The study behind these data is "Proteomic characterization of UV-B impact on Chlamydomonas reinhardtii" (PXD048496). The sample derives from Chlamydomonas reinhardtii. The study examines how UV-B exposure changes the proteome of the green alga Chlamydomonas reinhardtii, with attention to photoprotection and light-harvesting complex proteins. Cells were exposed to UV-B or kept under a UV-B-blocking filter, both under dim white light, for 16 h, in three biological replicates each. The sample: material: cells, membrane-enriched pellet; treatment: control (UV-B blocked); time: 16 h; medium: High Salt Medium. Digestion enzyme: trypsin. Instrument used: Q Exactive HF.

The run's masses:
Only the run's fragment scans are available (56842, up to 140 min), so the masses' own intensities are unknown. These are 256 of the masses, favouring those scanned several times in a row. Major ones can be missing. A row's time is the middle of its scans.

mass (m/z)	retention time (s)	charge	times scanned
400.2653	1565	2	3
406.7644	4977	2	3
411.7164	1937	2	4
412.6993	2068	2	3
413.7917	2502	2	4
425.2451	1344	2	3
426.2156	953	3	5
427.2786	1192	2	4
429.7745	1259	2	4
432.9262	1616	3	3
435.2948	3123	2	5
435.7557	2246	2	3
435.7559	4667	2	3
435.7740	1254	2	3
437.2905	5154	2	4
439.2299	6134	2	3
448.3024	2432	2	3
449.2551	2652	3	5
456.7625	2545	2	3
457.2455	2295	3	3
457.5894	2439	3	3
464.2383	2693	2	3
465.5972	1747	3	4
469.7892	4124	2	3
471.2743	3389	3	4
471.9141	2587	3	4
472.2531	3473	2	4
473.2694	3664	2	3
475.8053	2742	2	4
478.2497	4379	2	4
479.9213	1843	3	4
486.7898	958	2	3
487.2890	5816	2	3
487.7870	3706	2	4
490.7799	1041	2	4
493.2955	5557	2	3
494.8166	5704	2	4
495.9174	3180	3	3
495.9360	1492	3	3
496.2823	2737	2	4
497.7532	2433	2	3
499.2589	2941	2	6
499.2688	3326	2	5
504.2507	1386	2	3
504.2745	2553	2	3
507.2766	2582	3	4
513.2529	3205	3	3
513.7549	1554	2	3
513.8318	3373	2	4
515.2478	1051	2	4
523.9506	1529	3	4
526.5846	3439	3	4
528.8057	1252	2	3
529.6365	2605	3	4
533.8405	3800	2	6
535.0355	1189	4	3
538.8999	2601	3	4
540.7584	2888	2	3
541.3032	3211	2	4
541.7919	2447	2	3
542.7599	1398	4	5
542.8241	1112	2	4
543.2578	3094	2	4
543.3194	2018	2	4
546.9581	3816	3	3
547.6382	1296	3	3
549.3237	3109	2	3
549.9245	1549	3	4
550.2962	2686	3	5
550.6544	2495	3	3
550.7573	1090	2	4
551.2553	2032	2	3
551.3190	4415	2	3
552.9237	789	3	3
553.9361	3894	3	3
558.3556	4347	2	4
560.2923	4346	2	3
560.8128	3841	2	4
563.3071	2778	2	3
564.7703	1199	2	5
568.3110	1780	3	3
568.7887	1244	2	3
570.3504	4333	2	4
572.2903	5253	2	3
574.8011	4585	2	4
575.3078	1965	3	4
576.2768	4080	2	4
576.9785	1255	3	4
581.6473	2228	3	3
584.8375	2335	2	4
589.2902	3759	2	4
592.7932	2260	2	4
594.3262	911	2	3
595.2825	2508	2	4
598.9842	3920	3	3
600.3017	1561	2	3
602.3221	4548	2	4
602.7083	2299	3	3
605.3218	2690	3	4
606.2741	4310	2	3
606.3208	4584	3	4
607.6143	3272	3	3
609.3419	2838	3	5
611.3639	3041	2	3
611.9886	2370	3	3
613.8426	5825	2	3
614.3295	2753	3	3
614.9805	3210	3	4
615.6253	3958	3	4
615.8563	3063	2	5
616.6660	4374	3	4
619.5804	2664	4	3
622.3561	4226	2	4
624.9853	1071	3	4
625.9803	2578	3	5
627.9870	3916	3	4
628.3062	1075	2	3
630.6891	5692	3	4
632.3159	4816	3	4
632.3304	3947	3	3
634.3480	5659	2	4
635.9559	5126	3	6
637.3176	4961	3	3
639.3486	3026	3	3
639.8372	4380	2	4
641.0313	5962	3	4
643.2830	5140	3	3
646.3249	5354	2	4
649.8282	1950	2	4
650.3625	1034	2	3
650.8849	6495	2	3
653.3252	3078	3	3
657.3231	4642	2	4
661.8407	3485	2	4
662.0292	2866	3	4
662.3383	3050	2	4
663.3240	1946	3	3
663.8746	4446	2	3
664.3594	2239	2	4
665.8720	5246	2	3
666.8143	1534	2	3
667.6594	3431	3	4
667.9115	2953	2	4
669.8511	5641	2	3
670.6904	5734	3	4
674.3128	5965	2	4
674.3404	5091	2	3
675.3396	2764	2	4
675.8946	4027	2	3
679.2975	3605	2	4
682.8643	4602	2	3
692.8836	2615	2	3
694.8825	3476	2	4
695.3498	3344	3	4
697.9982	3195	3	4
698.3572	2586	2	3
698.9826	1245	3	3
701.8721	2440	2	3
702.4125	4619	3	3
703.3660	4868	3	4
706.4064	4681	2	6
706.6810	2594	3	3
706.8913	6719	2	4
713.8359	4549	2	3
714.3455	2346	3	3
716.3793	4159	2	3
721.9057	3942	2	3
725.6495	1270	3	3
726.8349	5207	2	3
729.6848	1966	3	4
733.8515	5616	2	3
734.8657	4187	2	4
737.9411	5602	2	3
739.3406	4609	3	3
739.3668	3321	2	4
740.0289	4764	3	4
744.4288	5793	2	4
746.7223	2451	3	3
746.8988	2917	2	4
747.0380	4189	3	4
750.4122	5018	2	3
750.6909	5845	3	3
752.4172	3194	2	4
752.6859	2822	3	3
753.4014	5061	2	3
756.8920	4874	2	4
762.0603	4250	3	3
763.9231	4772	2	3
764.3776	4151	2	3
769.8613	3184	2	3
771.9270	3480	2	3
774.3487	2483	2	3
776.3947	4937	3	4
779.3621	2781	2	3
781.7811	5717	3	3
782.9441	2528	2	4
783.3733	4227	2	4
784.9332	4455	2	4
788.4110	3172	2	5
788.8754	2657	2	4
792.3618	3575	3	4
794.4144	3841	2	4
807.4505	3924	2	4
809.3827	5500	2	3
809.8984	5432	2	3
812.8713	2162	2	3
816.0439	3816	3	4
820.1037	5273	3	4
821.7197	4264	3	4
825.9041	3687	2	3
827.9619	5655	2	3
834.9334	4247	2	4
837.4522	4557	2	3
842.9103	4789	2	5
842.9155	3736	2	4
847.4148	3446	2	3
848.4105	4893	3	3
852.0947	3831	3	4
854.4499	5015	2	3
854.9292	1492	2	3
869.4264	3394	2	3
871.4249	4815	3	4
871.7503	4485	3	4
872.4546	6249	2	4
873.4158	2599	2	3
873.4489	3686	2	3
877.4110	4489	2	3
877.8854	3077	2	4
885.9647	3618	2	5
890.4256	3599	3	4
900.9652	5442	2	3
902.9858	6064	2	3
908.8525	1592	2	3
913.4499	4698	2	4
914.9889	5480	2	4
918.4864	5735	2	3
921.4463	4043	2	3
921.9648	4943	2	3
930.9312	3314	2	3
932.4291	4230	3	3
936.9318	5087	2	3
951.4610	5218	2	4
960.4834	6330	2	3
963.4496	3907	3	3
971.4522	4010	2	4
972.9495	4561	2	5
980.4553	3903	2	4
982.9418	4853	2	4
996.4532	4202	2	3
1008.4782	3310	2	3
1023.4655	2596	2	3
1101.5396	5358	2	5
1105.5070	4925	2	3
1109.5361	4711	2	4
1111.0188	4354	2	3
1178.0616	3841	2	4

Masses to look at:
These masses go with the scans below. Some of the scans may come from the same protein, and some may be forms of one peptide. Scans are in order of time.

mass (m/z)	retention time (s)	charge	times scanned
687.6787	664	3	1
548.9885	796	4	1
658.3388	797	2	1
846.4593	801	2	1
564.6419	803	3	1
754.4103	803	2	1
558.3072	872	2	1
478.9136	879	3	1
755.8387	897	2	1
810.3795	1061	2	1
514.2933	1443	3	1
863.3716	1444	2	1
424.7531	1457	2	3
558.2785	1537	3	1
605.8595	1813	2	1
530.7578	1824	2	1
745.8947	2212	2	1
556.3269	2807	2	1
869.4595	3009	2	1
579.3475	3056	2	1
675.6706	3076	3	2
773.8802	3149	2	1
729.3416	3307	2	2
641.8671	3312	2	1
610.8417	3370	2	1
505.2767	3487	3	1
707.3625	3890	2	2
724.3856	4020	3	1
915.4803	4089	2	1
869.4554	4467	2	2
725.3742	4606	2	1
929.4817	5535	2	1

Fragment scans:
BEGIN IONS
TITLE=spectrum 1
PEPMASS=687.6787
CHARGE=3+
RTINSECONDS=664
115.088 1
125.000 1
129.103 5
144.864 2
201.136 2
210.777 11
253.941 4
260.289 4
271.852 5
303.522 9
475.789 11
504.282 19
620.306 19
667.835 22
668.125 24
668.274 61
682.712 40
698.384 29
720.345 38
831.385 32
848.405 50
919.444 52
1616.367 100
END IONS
Ranking:
1) VDKNAAVNTQTAQTDAASGAK [probable, 90%]
Protein: Ysc84 actin-binding domain-containing protein (CHLRE_03g156250v5, A0A2K3DW14)
Marked peaks:
  504.282 y6
  720.345 y8 +TD
  848.405 y9 +Q
  919.444 y10 +A
  698.384 b7
  129.103 y1-18
  831.385 y9-17

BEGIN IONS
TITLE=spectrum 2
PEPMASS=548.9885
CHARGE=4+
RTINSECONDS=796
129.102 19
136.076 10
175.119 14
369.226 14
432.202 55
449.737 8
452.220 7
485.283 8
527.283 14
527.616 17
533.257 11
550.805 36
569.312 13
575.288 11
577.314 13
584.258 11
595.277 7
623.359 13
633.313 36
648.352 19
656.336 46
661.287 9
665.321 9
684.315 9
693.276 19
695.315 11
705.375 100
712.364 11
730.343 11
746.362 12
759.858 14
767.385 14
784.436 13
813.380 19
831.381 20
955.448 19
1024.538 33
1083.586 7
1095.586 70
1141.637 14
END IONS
Ranking:
1) LSYFYKHESC[Carbamidomethyl]GQC[Carbamidomethyl]TPC[Carbamidomethyl]R [probable, 90%]
Protein: NADH dehydrogenase [ubiquinone] flavoprotein 1, mitochondrial (CHLRE_10g422600v5, A8ICJ1)
Marked peaks:
  175.119 y1 +R
  432.202 y3 +PC[Carbamidomethyl]
  533.257 y4 +T
  693.276 y5 +C[Carbamidomethyl]
  136.076 immonium Y

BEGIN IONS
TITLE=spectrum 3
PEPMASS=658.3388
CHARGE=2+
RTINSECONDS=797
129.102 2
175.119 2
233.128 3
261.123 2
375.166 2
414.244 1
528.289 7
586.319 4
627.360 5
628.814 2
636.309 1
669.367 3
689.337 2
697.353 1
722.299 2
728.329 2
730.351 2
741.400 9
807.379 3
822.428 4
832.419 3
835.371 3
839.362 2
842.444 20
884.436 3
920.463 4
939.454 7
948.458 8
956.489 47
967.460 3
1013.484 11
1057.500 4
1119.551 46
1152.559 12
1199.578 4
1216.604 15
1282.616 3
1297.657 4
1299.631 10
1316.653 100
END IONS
Ranking:
1) VPYNTNVNAAPR [secure, 99%]
Protein: Uncharacterized protein (CHLRE_14g610501v5, A0A2K3CX72)
Marked peaks:
  175.119 y1 +R
  414.244 y4 +AAP
  528.289 y5 +N
  627.360 y6 +V
  741.400 y7 +N
  842.444 y8 +T
  956.489 y9 +N
  1119.551 y10 +Y
  1216.604 y11 +P
  939.454 y9-17
  1199.578 y11-17
  233.128 int. PY-28
  261.123 int. PY
  375.166 int. PYN
Probably mixed in: FREC[Carbamidomethyl]ELIHGR [z=2] - b6 835.371, y7 884.436, b7 948.458, y8 1013.484

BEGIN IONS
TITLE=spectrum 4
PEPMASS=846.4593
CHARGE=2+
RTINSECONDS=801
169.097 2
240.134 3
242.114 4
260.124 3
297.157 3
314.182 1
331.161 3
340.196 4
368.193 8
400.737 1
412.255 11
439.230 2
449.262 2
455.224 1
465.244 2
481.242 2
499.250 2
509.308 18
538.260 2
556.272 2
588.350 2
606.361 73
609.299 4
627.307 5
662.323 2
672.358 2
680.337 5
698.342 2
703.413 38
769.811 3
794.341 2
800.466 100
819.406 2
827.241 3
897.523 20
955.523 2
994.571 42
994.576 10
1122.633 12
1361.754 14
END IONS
Ranking:
1) STAAPAAGAPPPPPPPPAK [secure, 99%]
Protein: NADH dehydrogenase [ubiquinone] flavoprotein 1, mitochondrial (CHLRE_10g422600v5, A8ICJ1)
Marked peaks:
  412.255 y4
  509.308 y5 +P
  606.361 y6 +P
  703.413 y7 +P
  800.466 y8 +P
  897.523 y9 +P
  449.262 y9^2+
  994.571 y10 +P
  1122.633 y12 +GA
  1361.754 y15 +PAA
  260.124 b3 +STA
  331.161 b4 +A
  499.250 b6 +PA
  627.307 b8 +AG
  698.342 b9 +A
  242.114 b3-18
  481.242 b6-18
  609.299 b8-18
  680.337 b9-18
  169.097 int. AP
  240.134 int. AAP
  297.157 int. PAAG
  368.193 int. PAAGA
  465.244 int. PAAGAP

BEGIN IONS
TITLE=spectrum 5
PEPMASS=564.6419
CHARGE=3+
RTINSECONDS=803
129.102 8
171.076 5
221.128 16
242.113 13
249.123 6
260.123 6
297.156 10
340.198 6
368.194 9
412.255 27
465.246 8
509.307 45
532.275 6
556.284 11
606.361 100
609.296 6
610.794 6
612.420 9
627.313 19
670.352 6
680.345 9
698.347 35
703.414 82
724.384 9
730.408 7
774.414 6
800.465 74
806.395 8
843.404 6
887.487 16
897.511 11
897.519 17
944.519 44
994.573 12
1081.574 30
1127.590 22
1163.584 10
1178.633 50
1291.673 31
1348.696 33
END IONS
The same neutral mass as scan 4, in a different charge state and at about the same time. The peaks in common include scan 4's b9, y4, y5, y6, y7, y8, y9 and y10.
Ranking:
1) STAAPAAGAPPPPPPPPAK [secure, 99%]
Protein: NADH dehydrogenase [ubiquinone] flavoprotein 1, mitochondrial (CHLRE_10g422600v5, A8ICJ1)
Marked peaks:
  412.255 y4
  509.307 y5 +P
  606.361 y6 +P
  703.414 y7 +P
  800.465 y8 +P
  897.519 y9 +P
  994.573 y10 +P
  260.123 b3 +STA
  627.313 b8
  698.347 b9 +A
  129.102 y1-18
  171.076 b2-18
  242.113 b3-18
  609.296 b8-18
  670.352 a9
  297.156 int. PAAG
  368.194 int. PAAGA
  465.246 int. PAAGAP

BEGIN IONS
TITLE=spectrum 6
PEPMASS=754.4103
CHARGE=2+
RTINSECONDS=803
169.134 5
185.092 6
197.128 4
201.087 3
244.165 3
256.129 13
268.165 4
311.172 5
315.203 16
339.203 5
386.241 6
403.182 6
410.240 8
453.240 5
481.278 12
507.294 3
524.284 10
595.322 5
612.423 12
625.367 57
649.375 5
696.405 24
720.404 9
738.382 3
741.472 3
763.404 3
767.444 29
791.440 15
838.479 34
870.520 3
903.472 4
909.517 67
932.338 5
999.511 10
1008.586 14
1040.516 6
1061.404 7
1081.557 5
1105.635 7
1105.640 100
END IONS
Ranking:
1) TTAEPVAAAAPAAAPAK [secure, 99%]
Protein: Rubisco LSMT substrate-binding domain-containing protein (CHLRE_09g388500v5, A0A2K3DDP1)
Marked peaks:
  315.203 y3 +PAK
  386.241 y4 +A
  625.367 y7 +PAA
  696.405 y8 +A
  767.444 y9 +A
  838.479 y10 +A
  909.517 y11 +A
  1008.586 y12 +V
  1105.635 y13 +P
  403.182 b4
  185.092 b2-18
  256.129 b3-18
  169.134 int. PV-28
  197.128 int. PV
  201.087 int. AE
  268.165 int. PVA
  311.172 int. AAAP
  339.203 int. PVAA
  410.240 int. PVAAA
  481.278 int. PVAAAA

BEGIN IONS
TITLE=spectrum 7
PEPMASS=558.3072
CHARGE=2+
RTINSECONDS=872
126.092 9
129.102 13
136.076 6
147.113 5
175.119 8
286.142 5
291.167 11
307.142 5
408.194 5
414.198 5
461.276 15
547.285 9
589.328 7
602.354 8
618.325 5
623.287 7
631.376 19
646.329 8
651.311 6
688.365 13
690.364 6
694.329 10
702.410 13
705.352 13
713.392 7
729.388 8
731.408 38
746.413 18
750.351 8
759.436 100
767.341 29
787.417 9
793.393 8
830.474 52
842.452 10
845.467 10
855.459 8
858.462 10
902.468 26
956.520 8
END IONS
Ranking:
1) DAVVEELKGR [probable, 90%]
Protein: 4-hydroxy-tetrahydrodipicolinate reductase (CHLRE_14g627850v5, A0A2K3CYH1)
Marked peaks:
  175.119 y1 +R
  602.354 y5
  731.408 y6 +E
  830.474 y7 +V
  286.142 b3 +DAV
  713.392 y6-18

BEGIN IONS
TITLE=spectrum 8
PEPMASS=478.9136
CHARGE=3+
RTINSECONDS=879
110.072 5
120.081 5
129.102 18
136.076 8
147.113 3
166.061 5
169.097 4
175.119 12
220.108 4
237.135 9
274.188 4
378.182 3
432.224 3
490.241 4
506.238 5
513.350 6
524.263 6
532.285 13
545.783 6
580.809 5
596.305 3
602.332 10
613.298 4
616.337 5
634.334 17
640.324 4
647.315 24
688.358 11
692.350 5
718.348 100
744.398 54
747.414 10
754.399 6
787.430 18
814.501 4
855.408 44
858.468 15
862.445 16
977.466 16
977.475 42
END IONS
Ranking:
1) GVSTLDDIKQC[Carbamidomethyl]AK [secure, 99%]
Protein: Uncharacterized protein (CHLRE_03g190281v5, A0A2K3DYD4)
Marked peaks:
  147.113 y1 +K
  378.182 y3 +C[Carbamidomethyl]A
  506.238 y4 +Q
  634.334 y5 +K
  747.414 y6 +I
  862.445 y7 +D
  977.475 y8 +D
  545.783 y9^2+ +L
  596.305 y10^2+ +T
  129.102 a2

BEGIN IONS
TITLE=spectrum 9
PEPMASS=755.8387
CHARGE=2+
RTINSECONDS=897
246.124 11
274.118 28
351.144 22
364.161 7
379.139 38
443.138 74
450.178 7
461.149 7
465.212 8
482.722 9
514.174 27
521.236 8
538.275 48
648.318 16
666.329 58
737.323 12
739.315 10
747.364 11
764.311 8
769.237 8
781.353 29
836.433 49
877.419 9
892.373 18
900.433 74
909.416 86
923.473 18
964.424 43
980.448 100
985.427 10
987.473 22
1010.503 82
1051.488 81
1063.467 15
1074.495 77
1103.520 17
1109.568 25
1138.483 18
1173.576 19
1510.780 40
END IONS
Ranking:
1) SWVSSPQQAM[Oxidation]AM[Oxidation]R [probable, 90%]
Protein: UDP-3-O-acyl-N-acetylglucosamine deacetylase (CHLRE_16g653350v5, A0A2K3CSZ9)
Marked peaks:
  739.315 y6
  964.424 y8 +PQ
  482.722 y8^2+
  1138.483 y10 +SS
  274.118 b2 +SW
  900.433 b8
  1074.495 y10-64
  246.124 a2

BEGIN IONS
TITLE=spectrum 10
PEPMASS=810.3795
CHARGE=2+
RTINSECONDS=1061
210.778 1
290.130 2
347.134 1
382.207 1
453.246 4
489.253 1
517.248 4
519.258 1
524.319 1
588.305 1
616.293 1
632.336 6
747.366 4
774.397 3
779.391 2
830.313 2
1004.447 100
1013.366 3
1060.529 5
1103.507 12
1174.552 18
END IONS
Ranking:
1) VGAAM[Oxidation]AVPC[Carbamidomethyl]DITNER [probable, 90%]
Protein: Uncharacterized protein (CHLRE_14g610501v5, A0A2K3CX72)
Marked peaks:
  519.258 y4
  632.336 y5 +I
  747.366 y6 +D
  1004.447 y8 +PC[Carbamidomethyl]
  1103.507 y9 +V
  1174.552 y10 +A
  517.248 b6
  382.207 b5-64
  453.246 b6-64
  489.253 a6

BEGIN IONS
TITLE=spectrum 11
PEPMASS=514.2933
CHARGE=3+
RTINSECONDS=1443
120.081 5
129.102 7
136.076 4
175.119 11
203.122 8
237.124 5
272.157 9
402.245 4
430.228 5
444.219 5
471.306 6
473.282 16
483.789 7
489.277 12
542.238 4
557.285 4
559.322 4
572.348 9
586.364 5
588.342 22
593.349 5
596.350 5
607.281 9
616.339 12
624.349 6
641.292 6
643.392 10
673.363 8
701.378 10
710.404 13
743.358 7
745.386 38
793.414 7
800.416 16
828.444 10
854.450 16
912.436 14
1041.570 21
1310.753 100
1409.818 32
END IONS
Ranking:
1) MVLRPQEVVSVQR [secure, 99%]
Protein: UDP-3-O-acyl-N-acetylglucosamine deacetylase (CHLRE_16g653350v5, A0A2K3CSZ9)
Marked peaks:
  175.119 y1 +R
  402.245 y3 +VQ
  489.277 y4 +S
  588.342 y5 +V
  1041.570 y9
  1310.753 y11 +LR
  1409.818 y12 +V
  854.450 b7
  203.122 a2

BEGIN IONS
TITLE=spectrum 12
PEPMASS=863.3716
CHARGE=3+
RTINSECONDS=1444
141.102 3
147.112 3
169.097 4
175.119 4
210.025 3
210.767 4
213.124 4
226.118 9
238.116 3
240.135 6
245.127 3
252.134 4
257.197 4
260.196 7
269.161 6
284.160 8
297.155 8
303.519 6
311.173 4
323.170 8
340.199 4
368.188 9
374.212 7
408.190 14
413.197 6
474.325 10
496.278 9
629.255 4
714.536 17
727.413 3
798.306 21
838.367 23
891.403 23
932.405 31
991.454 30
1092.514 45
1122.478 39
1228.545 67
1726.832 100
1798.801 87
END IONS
Ranking:
1) AGPAAADGDPFYYHTTDM[Oxidation]STEQAR [probable, 90%]
Protein: AAA+ ATPase domain-containing protein (CHLRE_07g352350v5, A0A2K3DLF7)
Marked peaks:
  175.119 y1 +R
  374.212 y3 +QA
  252.134 y4^2+ +E
  838.367 y7 +M[Oxidation]ST
  226.118 b3 +AGP
  297.155 b4 +A
  368.188 b5 +A
  1228.545 y11-64
  1798.801 y15-64
  269.161 a4
  340.199 a5

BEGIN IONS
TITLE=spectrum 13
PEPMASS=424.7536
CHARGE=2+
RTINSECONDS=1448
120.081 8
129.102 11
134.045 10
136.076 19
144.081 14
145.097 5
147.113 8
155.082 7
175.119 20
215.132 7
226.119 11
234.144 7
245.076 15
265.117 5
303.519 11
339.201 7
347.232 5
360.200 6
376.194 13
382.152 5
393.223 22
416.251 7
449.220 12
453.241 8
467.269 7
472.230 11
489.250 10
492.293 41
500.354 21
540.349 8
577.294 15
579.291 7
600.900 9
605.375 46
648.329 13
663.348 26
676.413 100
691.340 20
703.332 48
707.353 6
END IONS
Ranking:
1) ATALVFAR [secure, 99%]
Protein: Uncharacterized protein (CHLRE_14g610501v5, A0A2K3CX72)
Marked peaks:
  175.119 y1 +R
  393.223 y3 +FA
  492.293 y4 +V
  605.375 y5 +L
  676.413 y6 +A
  376.194 y3-17
  155.082 b2-18
  226.119 b3-18
  339.201 b4-18
  145.097 a2
  120.081 immonium F

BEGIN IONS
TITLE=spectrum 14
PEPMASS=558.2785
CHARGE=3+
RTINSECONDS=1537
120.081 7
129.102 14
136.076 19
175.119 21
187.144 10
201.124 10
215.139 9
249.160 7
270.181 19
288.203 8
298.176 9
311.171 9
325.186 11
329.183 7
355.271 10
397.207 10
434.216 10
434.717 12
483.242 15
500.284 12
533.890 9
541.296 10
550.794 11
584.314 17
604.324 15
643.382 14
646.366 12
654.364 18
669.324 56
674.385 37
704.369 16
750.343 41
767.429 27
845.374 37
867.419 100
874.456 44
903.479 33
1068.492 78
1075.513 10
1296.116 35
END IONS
Ranking:
1) GATVYLSNPTWGNHR [probable, 90%]
Protein: Aspartate aminotransferase (CHLRE_02g097900v5, A8I263)
Marked peaks:
  175.119 y1 +R
  483.242 y4 +GNH
  669.324 y5 +W
  867.419 y7 +PT
  434.216 y7^2+
  1068.492 y9 +SN
  329.183 b4
  311.171 b4-18
  136.076 immonium Y

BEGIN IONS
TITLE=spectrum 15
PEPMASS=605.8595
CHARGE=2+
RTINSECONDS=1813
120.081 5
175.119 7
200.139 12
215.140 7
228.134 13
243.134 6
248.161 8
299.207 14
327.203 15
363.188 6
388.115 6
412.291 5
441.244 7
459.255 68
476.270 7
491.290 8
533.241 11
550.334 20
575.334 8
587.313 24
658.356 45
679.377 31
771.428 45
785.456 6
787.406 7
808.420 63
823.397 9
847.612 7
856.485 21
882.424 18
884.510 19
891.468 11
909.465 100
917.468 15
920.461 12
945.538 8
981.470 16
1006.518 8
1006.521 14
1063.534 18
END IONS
Ranking:
1) IGGVLLAGAPGTGK [probable, 90%]
Protein: AAA+ ATPase domain-containing protein (CHLRE_07g352350v5, A0A2K3DLF7)
Marked peaks:
  459.255 y5
  587.313 y7 +GA
  658.356 y8 +A
  771.428 y9 +L
  884.510 y10 +L
  228.134 b3 +IGG
  327.203 b4 +V
  441.244 y5-18
  200.139 a3
  299.207 a4
Probably mixed in: FGPTEEYIVR [z=2] - y1 175.119, y4 550.334, y5 679.377, y6 808.420, y7 909.465, y8 1006.518, y9 1063.534

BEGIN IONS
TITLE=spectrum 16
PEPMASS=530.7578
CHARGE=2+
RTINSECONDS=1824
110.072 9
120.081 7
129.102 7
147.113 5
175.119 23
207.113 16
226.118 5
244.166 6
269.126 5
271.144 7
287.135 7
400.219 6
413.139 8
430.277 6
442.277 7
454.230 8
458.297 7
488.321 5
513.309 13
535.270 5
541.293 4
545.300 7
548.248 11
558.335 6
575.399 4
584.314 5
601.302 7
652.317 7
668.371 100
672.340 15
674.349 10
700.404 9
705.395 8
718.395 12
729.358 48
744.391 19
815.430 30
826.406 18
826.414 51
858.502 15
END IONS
Ranking:
1) SFPGAFSGYK [secure, 99%]
Protein: 4-hydroxy-tetrahydrodipicolinate reductase (CHLRE_14g627850v5, A0A2K3CYH1)
Marked peaks:
  147.113 y1 +K
  454.230 y4 +SGY
  601.302 y5 +F
  672.340 y6 +A
  729.358 y7 +G
  826.406 y8 +P
  129.102 y1-18
  207.113 a2
  226.118 int. PGA
  120.081 immonium F

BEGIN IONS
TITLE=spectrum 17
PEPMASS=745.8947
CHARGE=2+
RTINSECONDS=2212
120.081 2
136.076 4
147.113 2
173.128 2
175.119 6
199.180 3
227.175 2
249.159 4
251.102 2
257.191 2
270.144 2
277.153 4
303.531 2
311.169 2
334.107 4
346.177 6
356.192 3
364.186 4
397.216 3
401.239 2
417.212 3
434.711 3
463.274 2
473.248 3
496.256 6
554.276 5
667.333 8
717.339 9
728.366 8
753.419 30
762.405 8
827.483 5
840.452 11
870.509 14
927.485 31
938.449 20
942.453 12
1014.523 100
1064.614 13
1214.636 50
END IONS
Ranking:
1) LYSISSSPLEAPAR [secure, 99%]
Protein: Uncharacterized protein (CHLRE_03g180300v5, A8IDE3)
Marked peaks:
  175.119 y1 +R
  753.419 y7
  840.452 y8 +S
  927.485 y9 +S
  1014.523 y10 +S
  1214.636 y12 +SI
  277.153 b2 +LY
  364.186 b3 +S
  397.216 y4-17
  346.177 b3-18
  249.159 a2
  251.102 int. YS
  136.076 immonium Y

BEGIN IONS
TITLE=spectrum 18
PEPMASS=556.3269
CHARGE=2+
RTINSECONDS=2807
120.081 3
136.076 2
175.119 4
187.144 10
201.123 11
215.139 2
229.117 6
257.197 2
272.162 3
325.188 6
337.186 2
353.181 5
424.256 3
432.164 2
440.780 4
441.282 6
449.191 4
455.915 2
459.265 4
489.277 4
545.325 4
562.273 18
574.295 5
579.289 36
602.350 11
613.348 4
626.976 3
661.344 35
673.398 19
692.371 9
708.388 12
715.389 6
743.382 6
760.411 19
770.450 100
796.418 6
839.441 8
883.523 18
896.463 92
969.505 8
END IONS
Ranking:
1) DILPALQVSR [secure, 99%]
Protein: Rubisco LSMT substrate-binding domain-containing protein (CHLRE_09g388500v5, A0A2K3DDP1)
Marked peaks:
  175.119 y1 +R
  489.277 y4 +QVS
  673.398 y6 +AL
  770.450 y7 +P
  883.523 y8 +L
  229.117 b2 +DI
  201.123 a2
Probably mixed in: TLGFLPGYSR [z=2] - b2 215.139, b3 272.162, y5 579.289, y6 692.371, y7 839.441, y8 896.463

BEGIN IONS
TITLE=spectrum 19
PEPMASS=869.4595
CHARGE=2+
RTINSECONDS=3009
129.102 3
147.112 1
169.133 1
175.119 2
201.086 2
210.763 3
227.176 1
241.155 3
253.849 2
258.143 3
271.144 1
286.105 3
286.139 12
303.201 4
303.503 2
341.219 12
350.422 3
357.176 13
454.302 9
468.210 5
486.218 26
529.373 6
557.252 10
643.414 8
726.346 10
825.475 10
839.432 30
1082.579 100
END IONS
Ranking:
1) [Formyl]-SGLAEAVPVGGSQAELPK [uncertain, 40%]
2) something else [uncertain, 60%]
Protein: Uncharacterized protein (CHLRE_09g396800v5, A0A2K3DD56), if the peptide is right
Marked peaks:
  147.112 y1 +K
  1082.579 y11
  286.139 b3 +[Formyl]-SGL
  357.176 b4 +A
  486.218 b5 +E
  557.252 b6 +A
  129.102 y1-18
  468.210 b5-18
  258.143 a3
  201.086 int. AE

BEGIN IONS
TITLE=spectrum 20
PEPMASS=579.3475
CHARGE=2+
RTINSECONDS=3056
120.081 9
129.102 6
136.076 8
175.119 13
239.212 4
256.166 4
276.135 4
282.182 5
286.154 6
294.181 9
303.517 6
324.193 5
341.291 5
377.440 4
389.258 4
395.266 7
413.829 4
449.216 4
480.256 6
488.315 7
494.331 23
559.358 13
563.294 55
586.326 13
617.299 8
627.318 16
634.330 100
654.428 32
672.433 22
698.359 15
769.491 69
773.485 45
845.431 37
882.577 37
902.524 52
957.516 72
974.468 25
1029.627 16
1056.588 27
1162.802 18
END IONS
Ranking:
1) AALETLAVTLR [secure, 99%]
Protein: Uncharacterized protein (CHLRE_14g610501v5, A0A2K3CX72)
Marked peaks:
  175.119 y1 +R
  488.315 y4 +VTL
  559.358 y5 +A
  672.433 y6 +L
  773.485 y7 +T
  902.524 y8 +E
  256.166 b3 +AAL
  654.428 y6-18
Probably mixed in: IAEFAFAYAR [z=2] - y4 480.256, y5 627.318, y6 698.359, y7 845.431, y8 974.468

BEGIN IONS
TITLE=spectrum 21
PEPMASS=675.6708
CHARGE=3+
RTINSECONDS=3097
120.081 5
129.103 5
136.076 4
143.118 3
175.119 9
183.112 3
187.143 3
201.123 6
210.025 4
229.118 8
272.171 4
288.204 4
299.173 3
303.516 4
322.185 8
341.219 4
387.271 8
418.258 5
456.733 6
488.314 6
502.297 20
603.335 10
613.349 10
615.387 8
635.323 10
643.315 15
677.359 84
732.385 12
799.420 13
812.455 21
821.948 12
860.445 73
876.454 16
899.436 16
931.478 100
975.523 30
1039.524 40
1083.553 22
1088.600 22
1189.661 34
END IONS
Ranking:
1) IDANDDKTLYNM[Oxidation]IDVLR [secure, 99%]
Protein: 4-hydroxy-tetrahydrodipicolinate reductase (CHLRE_14g627850v5, A0A2K3CYH1)
Marked peaks:
  175.119 y1 +R
  288.204 y2 +L
  387.271 y3 +V
  502.297 y4 +D
  615.387 y5 +I
  876.454 y7 +NM[Oxidation]
  1039.524 y8 +Y
  229.118 b2 +ID
  975.523 y8-64
  1189.661 y10-64
  201.123 a2
  136.076 immonium Y

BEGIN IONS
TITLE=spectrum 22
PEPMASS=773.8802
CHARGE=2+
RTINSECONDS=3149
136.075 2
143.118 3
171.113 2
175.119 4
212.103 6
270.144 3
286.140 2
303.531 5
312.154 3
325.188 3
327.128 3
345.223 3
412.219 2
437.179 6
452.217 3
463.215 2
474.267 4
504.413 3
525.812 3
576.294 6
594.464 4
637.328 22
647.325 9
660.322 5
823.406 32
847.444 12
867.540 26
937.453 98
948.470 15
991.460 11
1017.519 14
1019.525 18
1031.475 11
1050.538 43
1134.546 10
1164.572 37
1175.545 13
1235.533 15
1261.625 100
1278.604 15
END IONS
Ranking:
1) AVDPNINWYEVAR [probable, 90%]
Protein: AAA+ ATPase domain-containing protein (CHLRE_07g352350v5, A0A2K3DLF7)
Marked peaks:
  175.119 y1 +R
  345.223 y3 +VA
  474.267 y4 +E
  637.328 y5 +Y
  823.406 y6 +W
  937.453 y7 +N
  1050.538 y8 +I
  1164.572 y9 +N
  1261.625 y10 +P
  171.113 b2 +AV
  286.140 b3 +D
  143.118 a2
  212.103 int. PN
  312.154 int. VDP
  325.188 int. PNI
  327.128 int. DPN
  463.215 int. YEVA
  136.075 immonium Y

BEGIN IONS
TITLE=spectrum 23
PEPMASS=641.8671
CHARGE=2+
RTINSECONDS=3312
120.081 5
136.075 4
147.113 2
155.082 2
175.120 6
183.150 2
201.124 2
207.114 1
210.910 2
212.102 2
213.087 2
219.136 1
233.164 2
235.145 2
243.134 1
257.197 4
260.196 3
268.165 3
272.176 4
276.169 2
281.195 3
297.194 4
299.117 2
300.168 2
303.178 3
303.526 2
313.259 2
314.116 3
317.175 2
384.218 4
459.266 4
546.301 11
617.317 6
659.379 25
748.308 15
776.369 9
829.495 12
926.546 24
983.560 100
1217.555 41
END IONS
Ranking:
1) LWGPGLISGVQR [secure, 99%]
Protein: Rubisco LSMT substrate-binding domain-containing protein (CHLRE_09g388500v5, A0A2K3DDP1)
Marked peaks:
  175.120 y1 +R
  303.178 y2 +Q
  459.266 y4 +GV
  546.301 y5 +S
  659.379 y6 +I
  829.495 y8 +GL
  926.546 y9 +P
  983.560 y10 +G
  300.168 b2 +LW
  272.176 a2
  155.082 int. GP
  201.124 int. IS
  212.102 int. GPG
  268.165 int. PGL

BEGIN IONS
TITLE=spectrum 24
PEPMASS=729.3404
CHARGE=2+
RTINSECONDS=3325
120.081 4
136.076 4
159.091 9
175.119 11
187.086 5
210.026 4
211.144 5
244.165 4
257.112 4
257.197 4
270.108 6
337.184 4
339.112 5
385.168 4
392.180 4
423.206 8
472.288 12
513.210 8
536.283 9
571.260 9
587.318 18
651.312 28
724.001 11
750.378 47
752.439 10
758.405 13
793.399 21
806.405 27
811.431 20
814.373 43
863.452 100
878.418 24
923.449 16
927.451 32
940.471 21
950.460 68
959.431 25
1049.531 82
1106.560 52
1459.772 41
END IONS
Ranking:
1) EGTGWLYDIM[Oxidation]TR [secure, 99%]
Protein: NADH dehydrogenase [ubiquinone] flavoprotein 1, mitochondrial (CHLRE_10g422600v5, A8ICJ1)
Marked peaks:
  175.119 y1 +R
  423.206 y3 +M[Oxidation]T
  536.283 y4 +I
  651.312 y5 +D
  814.373 y6 +Y
  927.451 y7 +L
  472.288 y4-64
  750.378 y6-64
  1106.560 y9-64
  270.108 b3-18
  513.210 b5-18
  136.076 immonium Y
  159.091 immonium W

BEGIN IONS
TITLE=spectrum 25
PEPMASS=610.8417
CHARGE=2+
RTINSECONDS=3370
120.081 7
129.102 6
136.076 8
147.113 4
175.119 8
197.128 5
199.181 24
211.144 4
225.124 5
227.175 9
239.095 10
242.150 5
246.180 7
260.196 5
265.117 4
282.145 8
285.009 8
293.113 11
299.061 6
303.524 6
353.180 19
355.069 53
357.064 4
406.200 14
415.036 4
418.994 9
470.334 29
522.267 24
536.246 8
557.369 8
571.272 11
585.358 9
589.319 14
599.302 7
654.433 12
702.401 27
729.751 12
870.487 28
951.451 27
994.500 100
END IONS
Ranking:
1) IIYELIDDVK [secure, 99%]
Protein: Translation initiation factor IF-2, chloroplastic (CHLRE_07g341850v5, A0A2K3DKN2)
Marked peaks:
  147.113 y1 +K
  246.180 y2 +V
  589.319 y5 +IDD
  702.401 y6 +L
  994.500 y8 +YE
  227.175 b2 +II
  129.102 y1-18
  199.181 a2
  406.200 int. IYE
  136.076 immonium Y

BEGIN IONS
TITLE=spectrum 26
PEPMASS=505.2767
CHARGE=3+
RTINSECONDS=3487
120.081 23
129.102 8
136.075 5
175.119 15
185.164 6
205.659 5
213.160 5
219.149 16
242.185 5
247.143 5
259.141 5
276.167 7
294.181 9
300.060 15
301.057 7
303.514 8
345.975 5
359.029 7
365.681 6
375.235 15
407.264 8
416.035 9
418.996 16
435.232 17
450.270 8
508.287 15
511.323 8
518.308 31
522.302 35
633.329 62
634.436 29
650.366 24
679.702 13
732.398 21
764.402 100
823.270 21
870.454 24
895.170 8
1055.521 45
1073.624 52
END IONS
Ranking:
1) FVLVADHVDFPVR [secure, 99%]
Protein: Uncharacterized protein (CHLRE_03g167250v5, A0A2K3DWU0)
Marked peaks:
  175.119 y1 +R
  518.308 y4 +FPV
  633.329 y5 +D
  732.398 y6 +V
  435.232 y7^2+ +H
  1055.521 y9 +AD
  247.143 b2 +FV
  764.402 b7-18
  219.149 a2
  185.164 int. VL-28
  213.160 int. VL
  120.081 immonium F

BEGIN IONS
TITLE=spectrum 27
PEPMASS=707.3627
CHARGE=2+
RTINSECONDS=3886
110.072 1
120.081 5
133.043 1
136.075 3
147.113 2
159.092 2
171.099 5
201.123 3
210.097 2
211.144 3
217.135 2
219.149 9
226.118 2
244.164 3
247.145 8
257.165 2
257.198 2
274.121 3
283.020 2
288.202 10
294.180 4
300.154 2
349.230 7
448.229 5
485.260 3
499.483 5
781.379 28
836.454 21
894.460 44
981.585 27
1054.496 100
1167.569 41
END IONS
Ranking:
1) VFLC[Carbamidomethyl]LNTYDLR [secure, 99%]
Protein: Uncharacterized protein (CHLRE_10g428650v5, A0A2K3D9N8)
Marked peaks:
  288.202 y2 +LR
  781.379 y6
  894.460 y7 +L
  1054.496 y8 +C[Carbamidomethyl]
  1167.569 y9 +L
  247.145 b2 +VF
  219.149 a2
  274.121 int. LC[Carbamidomethyl]
  120.081 immonium F
  133.043 immonium C(cam)
  136.075 immonium Y

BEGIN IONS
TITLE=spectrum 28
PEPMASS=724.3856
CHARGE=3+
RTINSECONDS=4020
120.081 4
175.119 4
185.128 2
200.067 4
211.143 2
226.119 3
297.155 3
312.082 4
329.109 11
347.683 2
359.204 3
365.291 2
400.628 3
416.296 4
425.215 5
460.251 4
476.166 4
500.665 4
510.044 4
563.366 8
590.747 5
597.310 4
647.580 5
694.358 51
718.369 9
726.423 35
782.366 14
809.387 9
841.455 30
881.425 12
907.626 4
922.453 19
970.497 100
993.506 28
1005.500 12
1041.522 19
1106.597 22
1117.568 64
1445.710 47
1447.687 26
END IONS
Ranking:
1) ALPAGAGALEDVIAIDPHTPSR [probable, 90%]
Protein: Uncharacterized protein (CHLRE_03g167250v5, A0A2K3DWU0)
Marked peaks:
  175.119 y1 +R
  359.204 y3 +PS
  460.251 y4 +T
  597.310 y5 +H
  694.358 y6 +P
  347.683 y6^2+
  809.387 y7 +D
  993.506 y9 +AI
  1106.597 y10 +I
  185.128 b2 +AL
  226.119 int. PAG
  297.155 int. PAGA
  425.215 int. PAGAGA

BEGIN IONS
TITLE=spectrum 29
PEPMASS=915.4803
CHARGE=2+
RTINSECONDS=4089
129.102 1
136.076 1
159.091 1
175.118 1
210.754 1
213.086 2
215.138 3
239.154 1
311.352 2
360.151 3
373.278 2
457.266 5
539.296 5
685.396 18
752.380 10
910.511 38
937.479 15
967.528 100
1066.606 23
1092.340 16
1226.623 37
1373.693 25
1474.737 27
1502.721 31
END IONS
Ranking:
1) TLLEFC[Carbamidomethyl]VGPQPVSNLR [secure, 99%]
Protein: GMP phosphodiesterase delta subunit domain-containing protein (CHLRE_07g356400v5, A8JFW5)
Marked peaks:
  175.118 y1 +R
  685.396 y6
  910.511 y8 +PQ
  967.528 y9 +G
  1066.606 y10 +V
  1226.623 y11 +C[Carbamidomethyl]
  1373.693 y12 +F
  1502.721 y13 +E
  215.138 b2 +TL
  457.266 b4 +LE

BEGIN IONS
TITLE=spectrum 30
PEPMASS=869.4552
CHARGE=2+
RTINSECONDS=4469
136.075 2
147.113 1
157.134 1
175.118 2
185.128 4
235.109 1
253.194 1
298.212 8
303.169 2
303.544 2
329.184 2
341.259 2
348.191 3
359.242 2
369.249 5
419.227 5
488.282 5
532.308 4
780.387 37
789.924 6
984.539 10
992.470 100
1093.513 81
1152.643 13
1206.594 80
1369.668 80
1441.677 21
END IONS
Ranking:
1) ALLAYITPDYEEIAR [secure, 99%]
Protein: AAA+ ATPase domain-containing protein (CHLRE_07g352350v5, A0A2K3DLF7)
Marked peaks:
  175.118 y1 +R
  359.242 y3 +IA
  488.282 y4 +E
  780.387 y6 +YE
  992.470 y8 +PD
  1093.513 y9 +T
  1206.594 y10 +I
  1369.668 y11 +Y
  185.128 b2 +AL
  298.212 b3 +L
  369.249 b4 +A
  532.308 b5 +Y
  157.134 a2
  235.109 int. AY
  348.191 int. LAY
  136.075 immonium Y

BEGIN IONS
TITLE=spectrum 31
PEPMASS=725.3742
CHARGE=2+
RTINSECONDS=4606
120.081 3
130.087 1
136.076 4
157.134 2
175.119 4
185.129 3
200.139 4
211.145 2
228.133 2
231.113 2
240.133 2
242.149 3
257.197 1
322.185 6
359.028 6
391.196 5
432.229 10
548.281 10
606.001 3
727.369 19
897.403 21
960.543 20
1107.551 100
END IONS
Ranking:
1) ALGTPLSFDELMR [secure, 99%]
Protein: AAA+ ATPase domain-containing protein (CHLRE_07g352350v5, A0A2K3DLF7)
Marked peaks:
  175.119 y1 +R
  548.281 y4 +ELM
  897.403 y7 +SFD
  1107.551 y9 +PL
  185.129 b2 +AL
  242.149 b3 +G
  157.134 a2
  211.145 int. PL
  120.081 immonium F

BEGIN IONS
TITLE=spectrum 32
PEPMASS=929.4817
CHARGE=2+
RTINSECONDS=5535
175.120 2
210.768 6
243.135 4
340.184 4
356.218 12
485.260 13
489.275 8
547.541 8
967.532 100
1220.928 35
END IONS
Ranking:
1) [Formyl]-TLLEFC[Carbamidomethyl]VGPQPVSNLR [uncertain, 40%]
2) something else [uncertain, 60%]
Protein: GMP phosphodiesterase delta subunit domain-containing protein (CHLRE_07g356400v5, A8JFW5), if the peptide is right
Marked peaks:
  175.120 y1 +R
  489.275 y4 +SNL
  967.532 y9
  243.135 b2 +[Formyl]-TL
  356.218 b3 +L
  485.260 b4 +E

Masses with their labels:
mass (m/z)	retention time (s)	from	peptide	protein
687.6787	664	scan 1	VDKNAAVNTQTAQTDAASGAK	Ysc84 actin-binding domain-containing protein (A0A2K3DW14)
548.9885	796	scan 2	LSYFYKHESC[Carbamidomethyl]GQC[Carbamidomethyl]TPC[Carbamidomethyl]R	NADH dehydrogenase [ubiquinone] flavoprotein 1, mitochondrial (A8ICJ1)
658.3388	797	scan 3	VPYNTNVNAAPR	Uncharacterized protein (A0A2K3CX72)
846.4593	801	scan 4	STAAPAAGAPPPPPPPPAK	NADH dehydrogenase [ubiquinone] flavoprotein 1, mitochondrial (A8ICJ1)
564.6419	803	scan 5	STAAPAAGAPPPPPPPPAK	NADH dehydrogenase [ubiquinone] flavoprotein 1, mitochondrial (A8ICJ1)
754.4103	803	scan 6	TTAEPVAAAAPAAAPAK	Rubisco LSMT substrate-binding domain-containing protein (A0A2K3DDP1)
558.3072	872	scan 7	DAVVEELKGR	4-hydroxy-tetrahydrodipicolinate reductase (A0A2K3CYH1)
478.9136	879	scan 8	GVSTLDDIKQC[Carbamidomethyl]AK	Uncharacterized protein (A0A2K3DYD4)
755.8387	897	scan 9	SWVSSPQQAM[Oxidation]AM[Oxidation]R	UDP-3-O-acyl-N-acetylglucosamine deacetylase (A0A2K3CSZ9)
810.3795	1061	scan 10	VGAAM[Oxidation]AVPC[Carbamidomethyl]DITNER	Uncharacterized protein (A0A2K3CX72)
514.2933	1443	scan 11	MVLRPQEVVSVQR	UDP-3-O-acyl-N-acetylglucosamine deacetylase (A0A2K3CSZ9)
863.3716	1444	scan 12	AGPAAADGDPFYYHTTDM[Oxidation]STEQAR	AAA+ ATPase domain-containing protein (A0A2K3DLF7)
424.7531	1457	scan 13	ATALVFAR	Uncharacterized protein (A0A2K3CX72)
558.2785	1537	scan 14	GATVYLSNPTWGNHR	Aspartate aminotransferase (A8I263)
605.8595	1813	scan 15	IGGVLLAGAPGTGK	AAA+ ATPase domain-containing protein (A0A2K3DLF7)
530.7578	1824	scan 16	SFPGAFSGYK	4-hydroxy-tetrahydrodipicolinate reductase (A0A2K3CYH1)
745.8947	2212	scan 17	LYSISSSPLEAPAR	Uncharacterized protein (A8IDE3)
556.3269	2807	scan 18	DILPALQVSR	Rubisco LSMT substrate-binding domain-containing protein (A0A2K3DDP1)
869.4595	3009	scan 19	[Formyl]-SGLAEAVPVGGSQAELPK (only a guess)	Uncharacterized protein (A0A2K3DD56), if the peptide is right
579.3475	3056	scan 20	AALETLAVTLR	Uncharacterized protein (A0A2K3CX72)
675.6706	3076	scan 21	IDANDDKTLYNM[Oxidation]IDVLR	4-hydroxy-tetrahydrodipicolinate reductase (A0A2K3CYH1)
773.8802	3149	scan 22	AVDPNINWYEVAR	AAA+ ATPase domain-containing protein (A0A2K3DLF7)
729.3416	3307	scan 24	EGTGWLYDIM[Oxidation]TR	NADH dehydrogenase [ubiquinone] flavoprotein 1, mitochondrial (A8ICJ1)
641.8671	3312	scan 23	LWGPGLISGVQR	Rubisco LSMT substrate-binding domain-containing protein (A0A2K3DDP1)
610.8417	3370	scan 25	IIYELIDDVK	Translation initiation factor IF-2, chloroplastic (A0A2K3DKN2)
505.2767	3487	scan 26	FVLVADHVDFPVR	Uncharacterized protein (A0A2K3DWU0)
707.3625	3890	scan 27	VFLC[Carbamidomethyl]LNTYDLR	Uncharacterized protein (A0A2K3D9N8)
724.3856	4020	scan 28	ALPAGAGALEDVIAIDPHTPSR	Uncharacterized protein (A0A2K3DWU0)
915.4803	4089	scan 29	TLLEFC[Carbamidomethyl]VGPQPVSNLR	GMP phosphodiesterase delta subunit domain-containing protein (A8JFW5)
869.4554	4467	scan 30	ALLAYITPDYEEIAR	AAA+ ATPase domain-containing protein (A0A2K3DLF7)
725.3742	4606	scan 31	ALGTPLSFDELMR	AAA+ ATPase domain-containing protein (A0A2K3DLF7)
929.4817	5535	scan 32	[Formyl]-TLLEFC[Carbamidomethyl]VGPQPVSNLR (only a guess)	GMP phosphodiesterase delta subunit domain-containing protein (A8JFW5), if the peptide is right

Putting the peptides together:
- Scans 2, 4, 5 and 24: 3 peptides of NADH dehydrogenase [ubiquinone] flavoprotein 1, mitochondrial (CHLRE_10g422600v5, A8ICJ1). These scans cover residues 32-50 and 391-419 of its 484 residues.
- Scans 3, 10, 13 and 20: 4 peptides of Uncharacterized protein (CHLRE_14g610501v5, A0A2K3CX72). These scans cover residues 66-77, 121-128, 157-171 and 276-286 of its 383 residues.
- Scans 6, 18 and 23: 3 peptides of Rubisco LSMT substrate-binding domain-containing protein (CHLRE_09g388500v5, A0A2K3DDP1). These scans cover residues 366-382 and 556-577 of its 834 residues.
- Scans 7, 16 and 21: 3 peptides of 4-hydroxy-tetrahydrodipicolinate reductase (CHLRE_14g627850v5, A0A2K3CYH1). These scans cover residues 92-101, 176-185 and 288-304 of its 309 residues.
- Scans 9 and 11: 2 peptides of UDP-3-O-acyl-N-acetylglucosamine deacetylase (CHLRE_16g653350v5, A0A2K3CSZ9). These scans cover residues 358-370 and 422-434 of its 609 residues.
- Scans 12, 15, 22, 30 and 31: 5 peptides of AAA+ ATPase domain-containing protein (CHLRE_07g352350v5, A0A2K3DLF7). These scans cover residues 180-192, 506-519, 658-670, 757-771 and 877-900 of its 1058 residues.
- Scans 26 and 28: 2 peptides of Uncharacterized protein (CHLRE_03g167250v5, A0A2K3DWU0). These scans cover residues 205-226 and 378-390 of its 499 residues.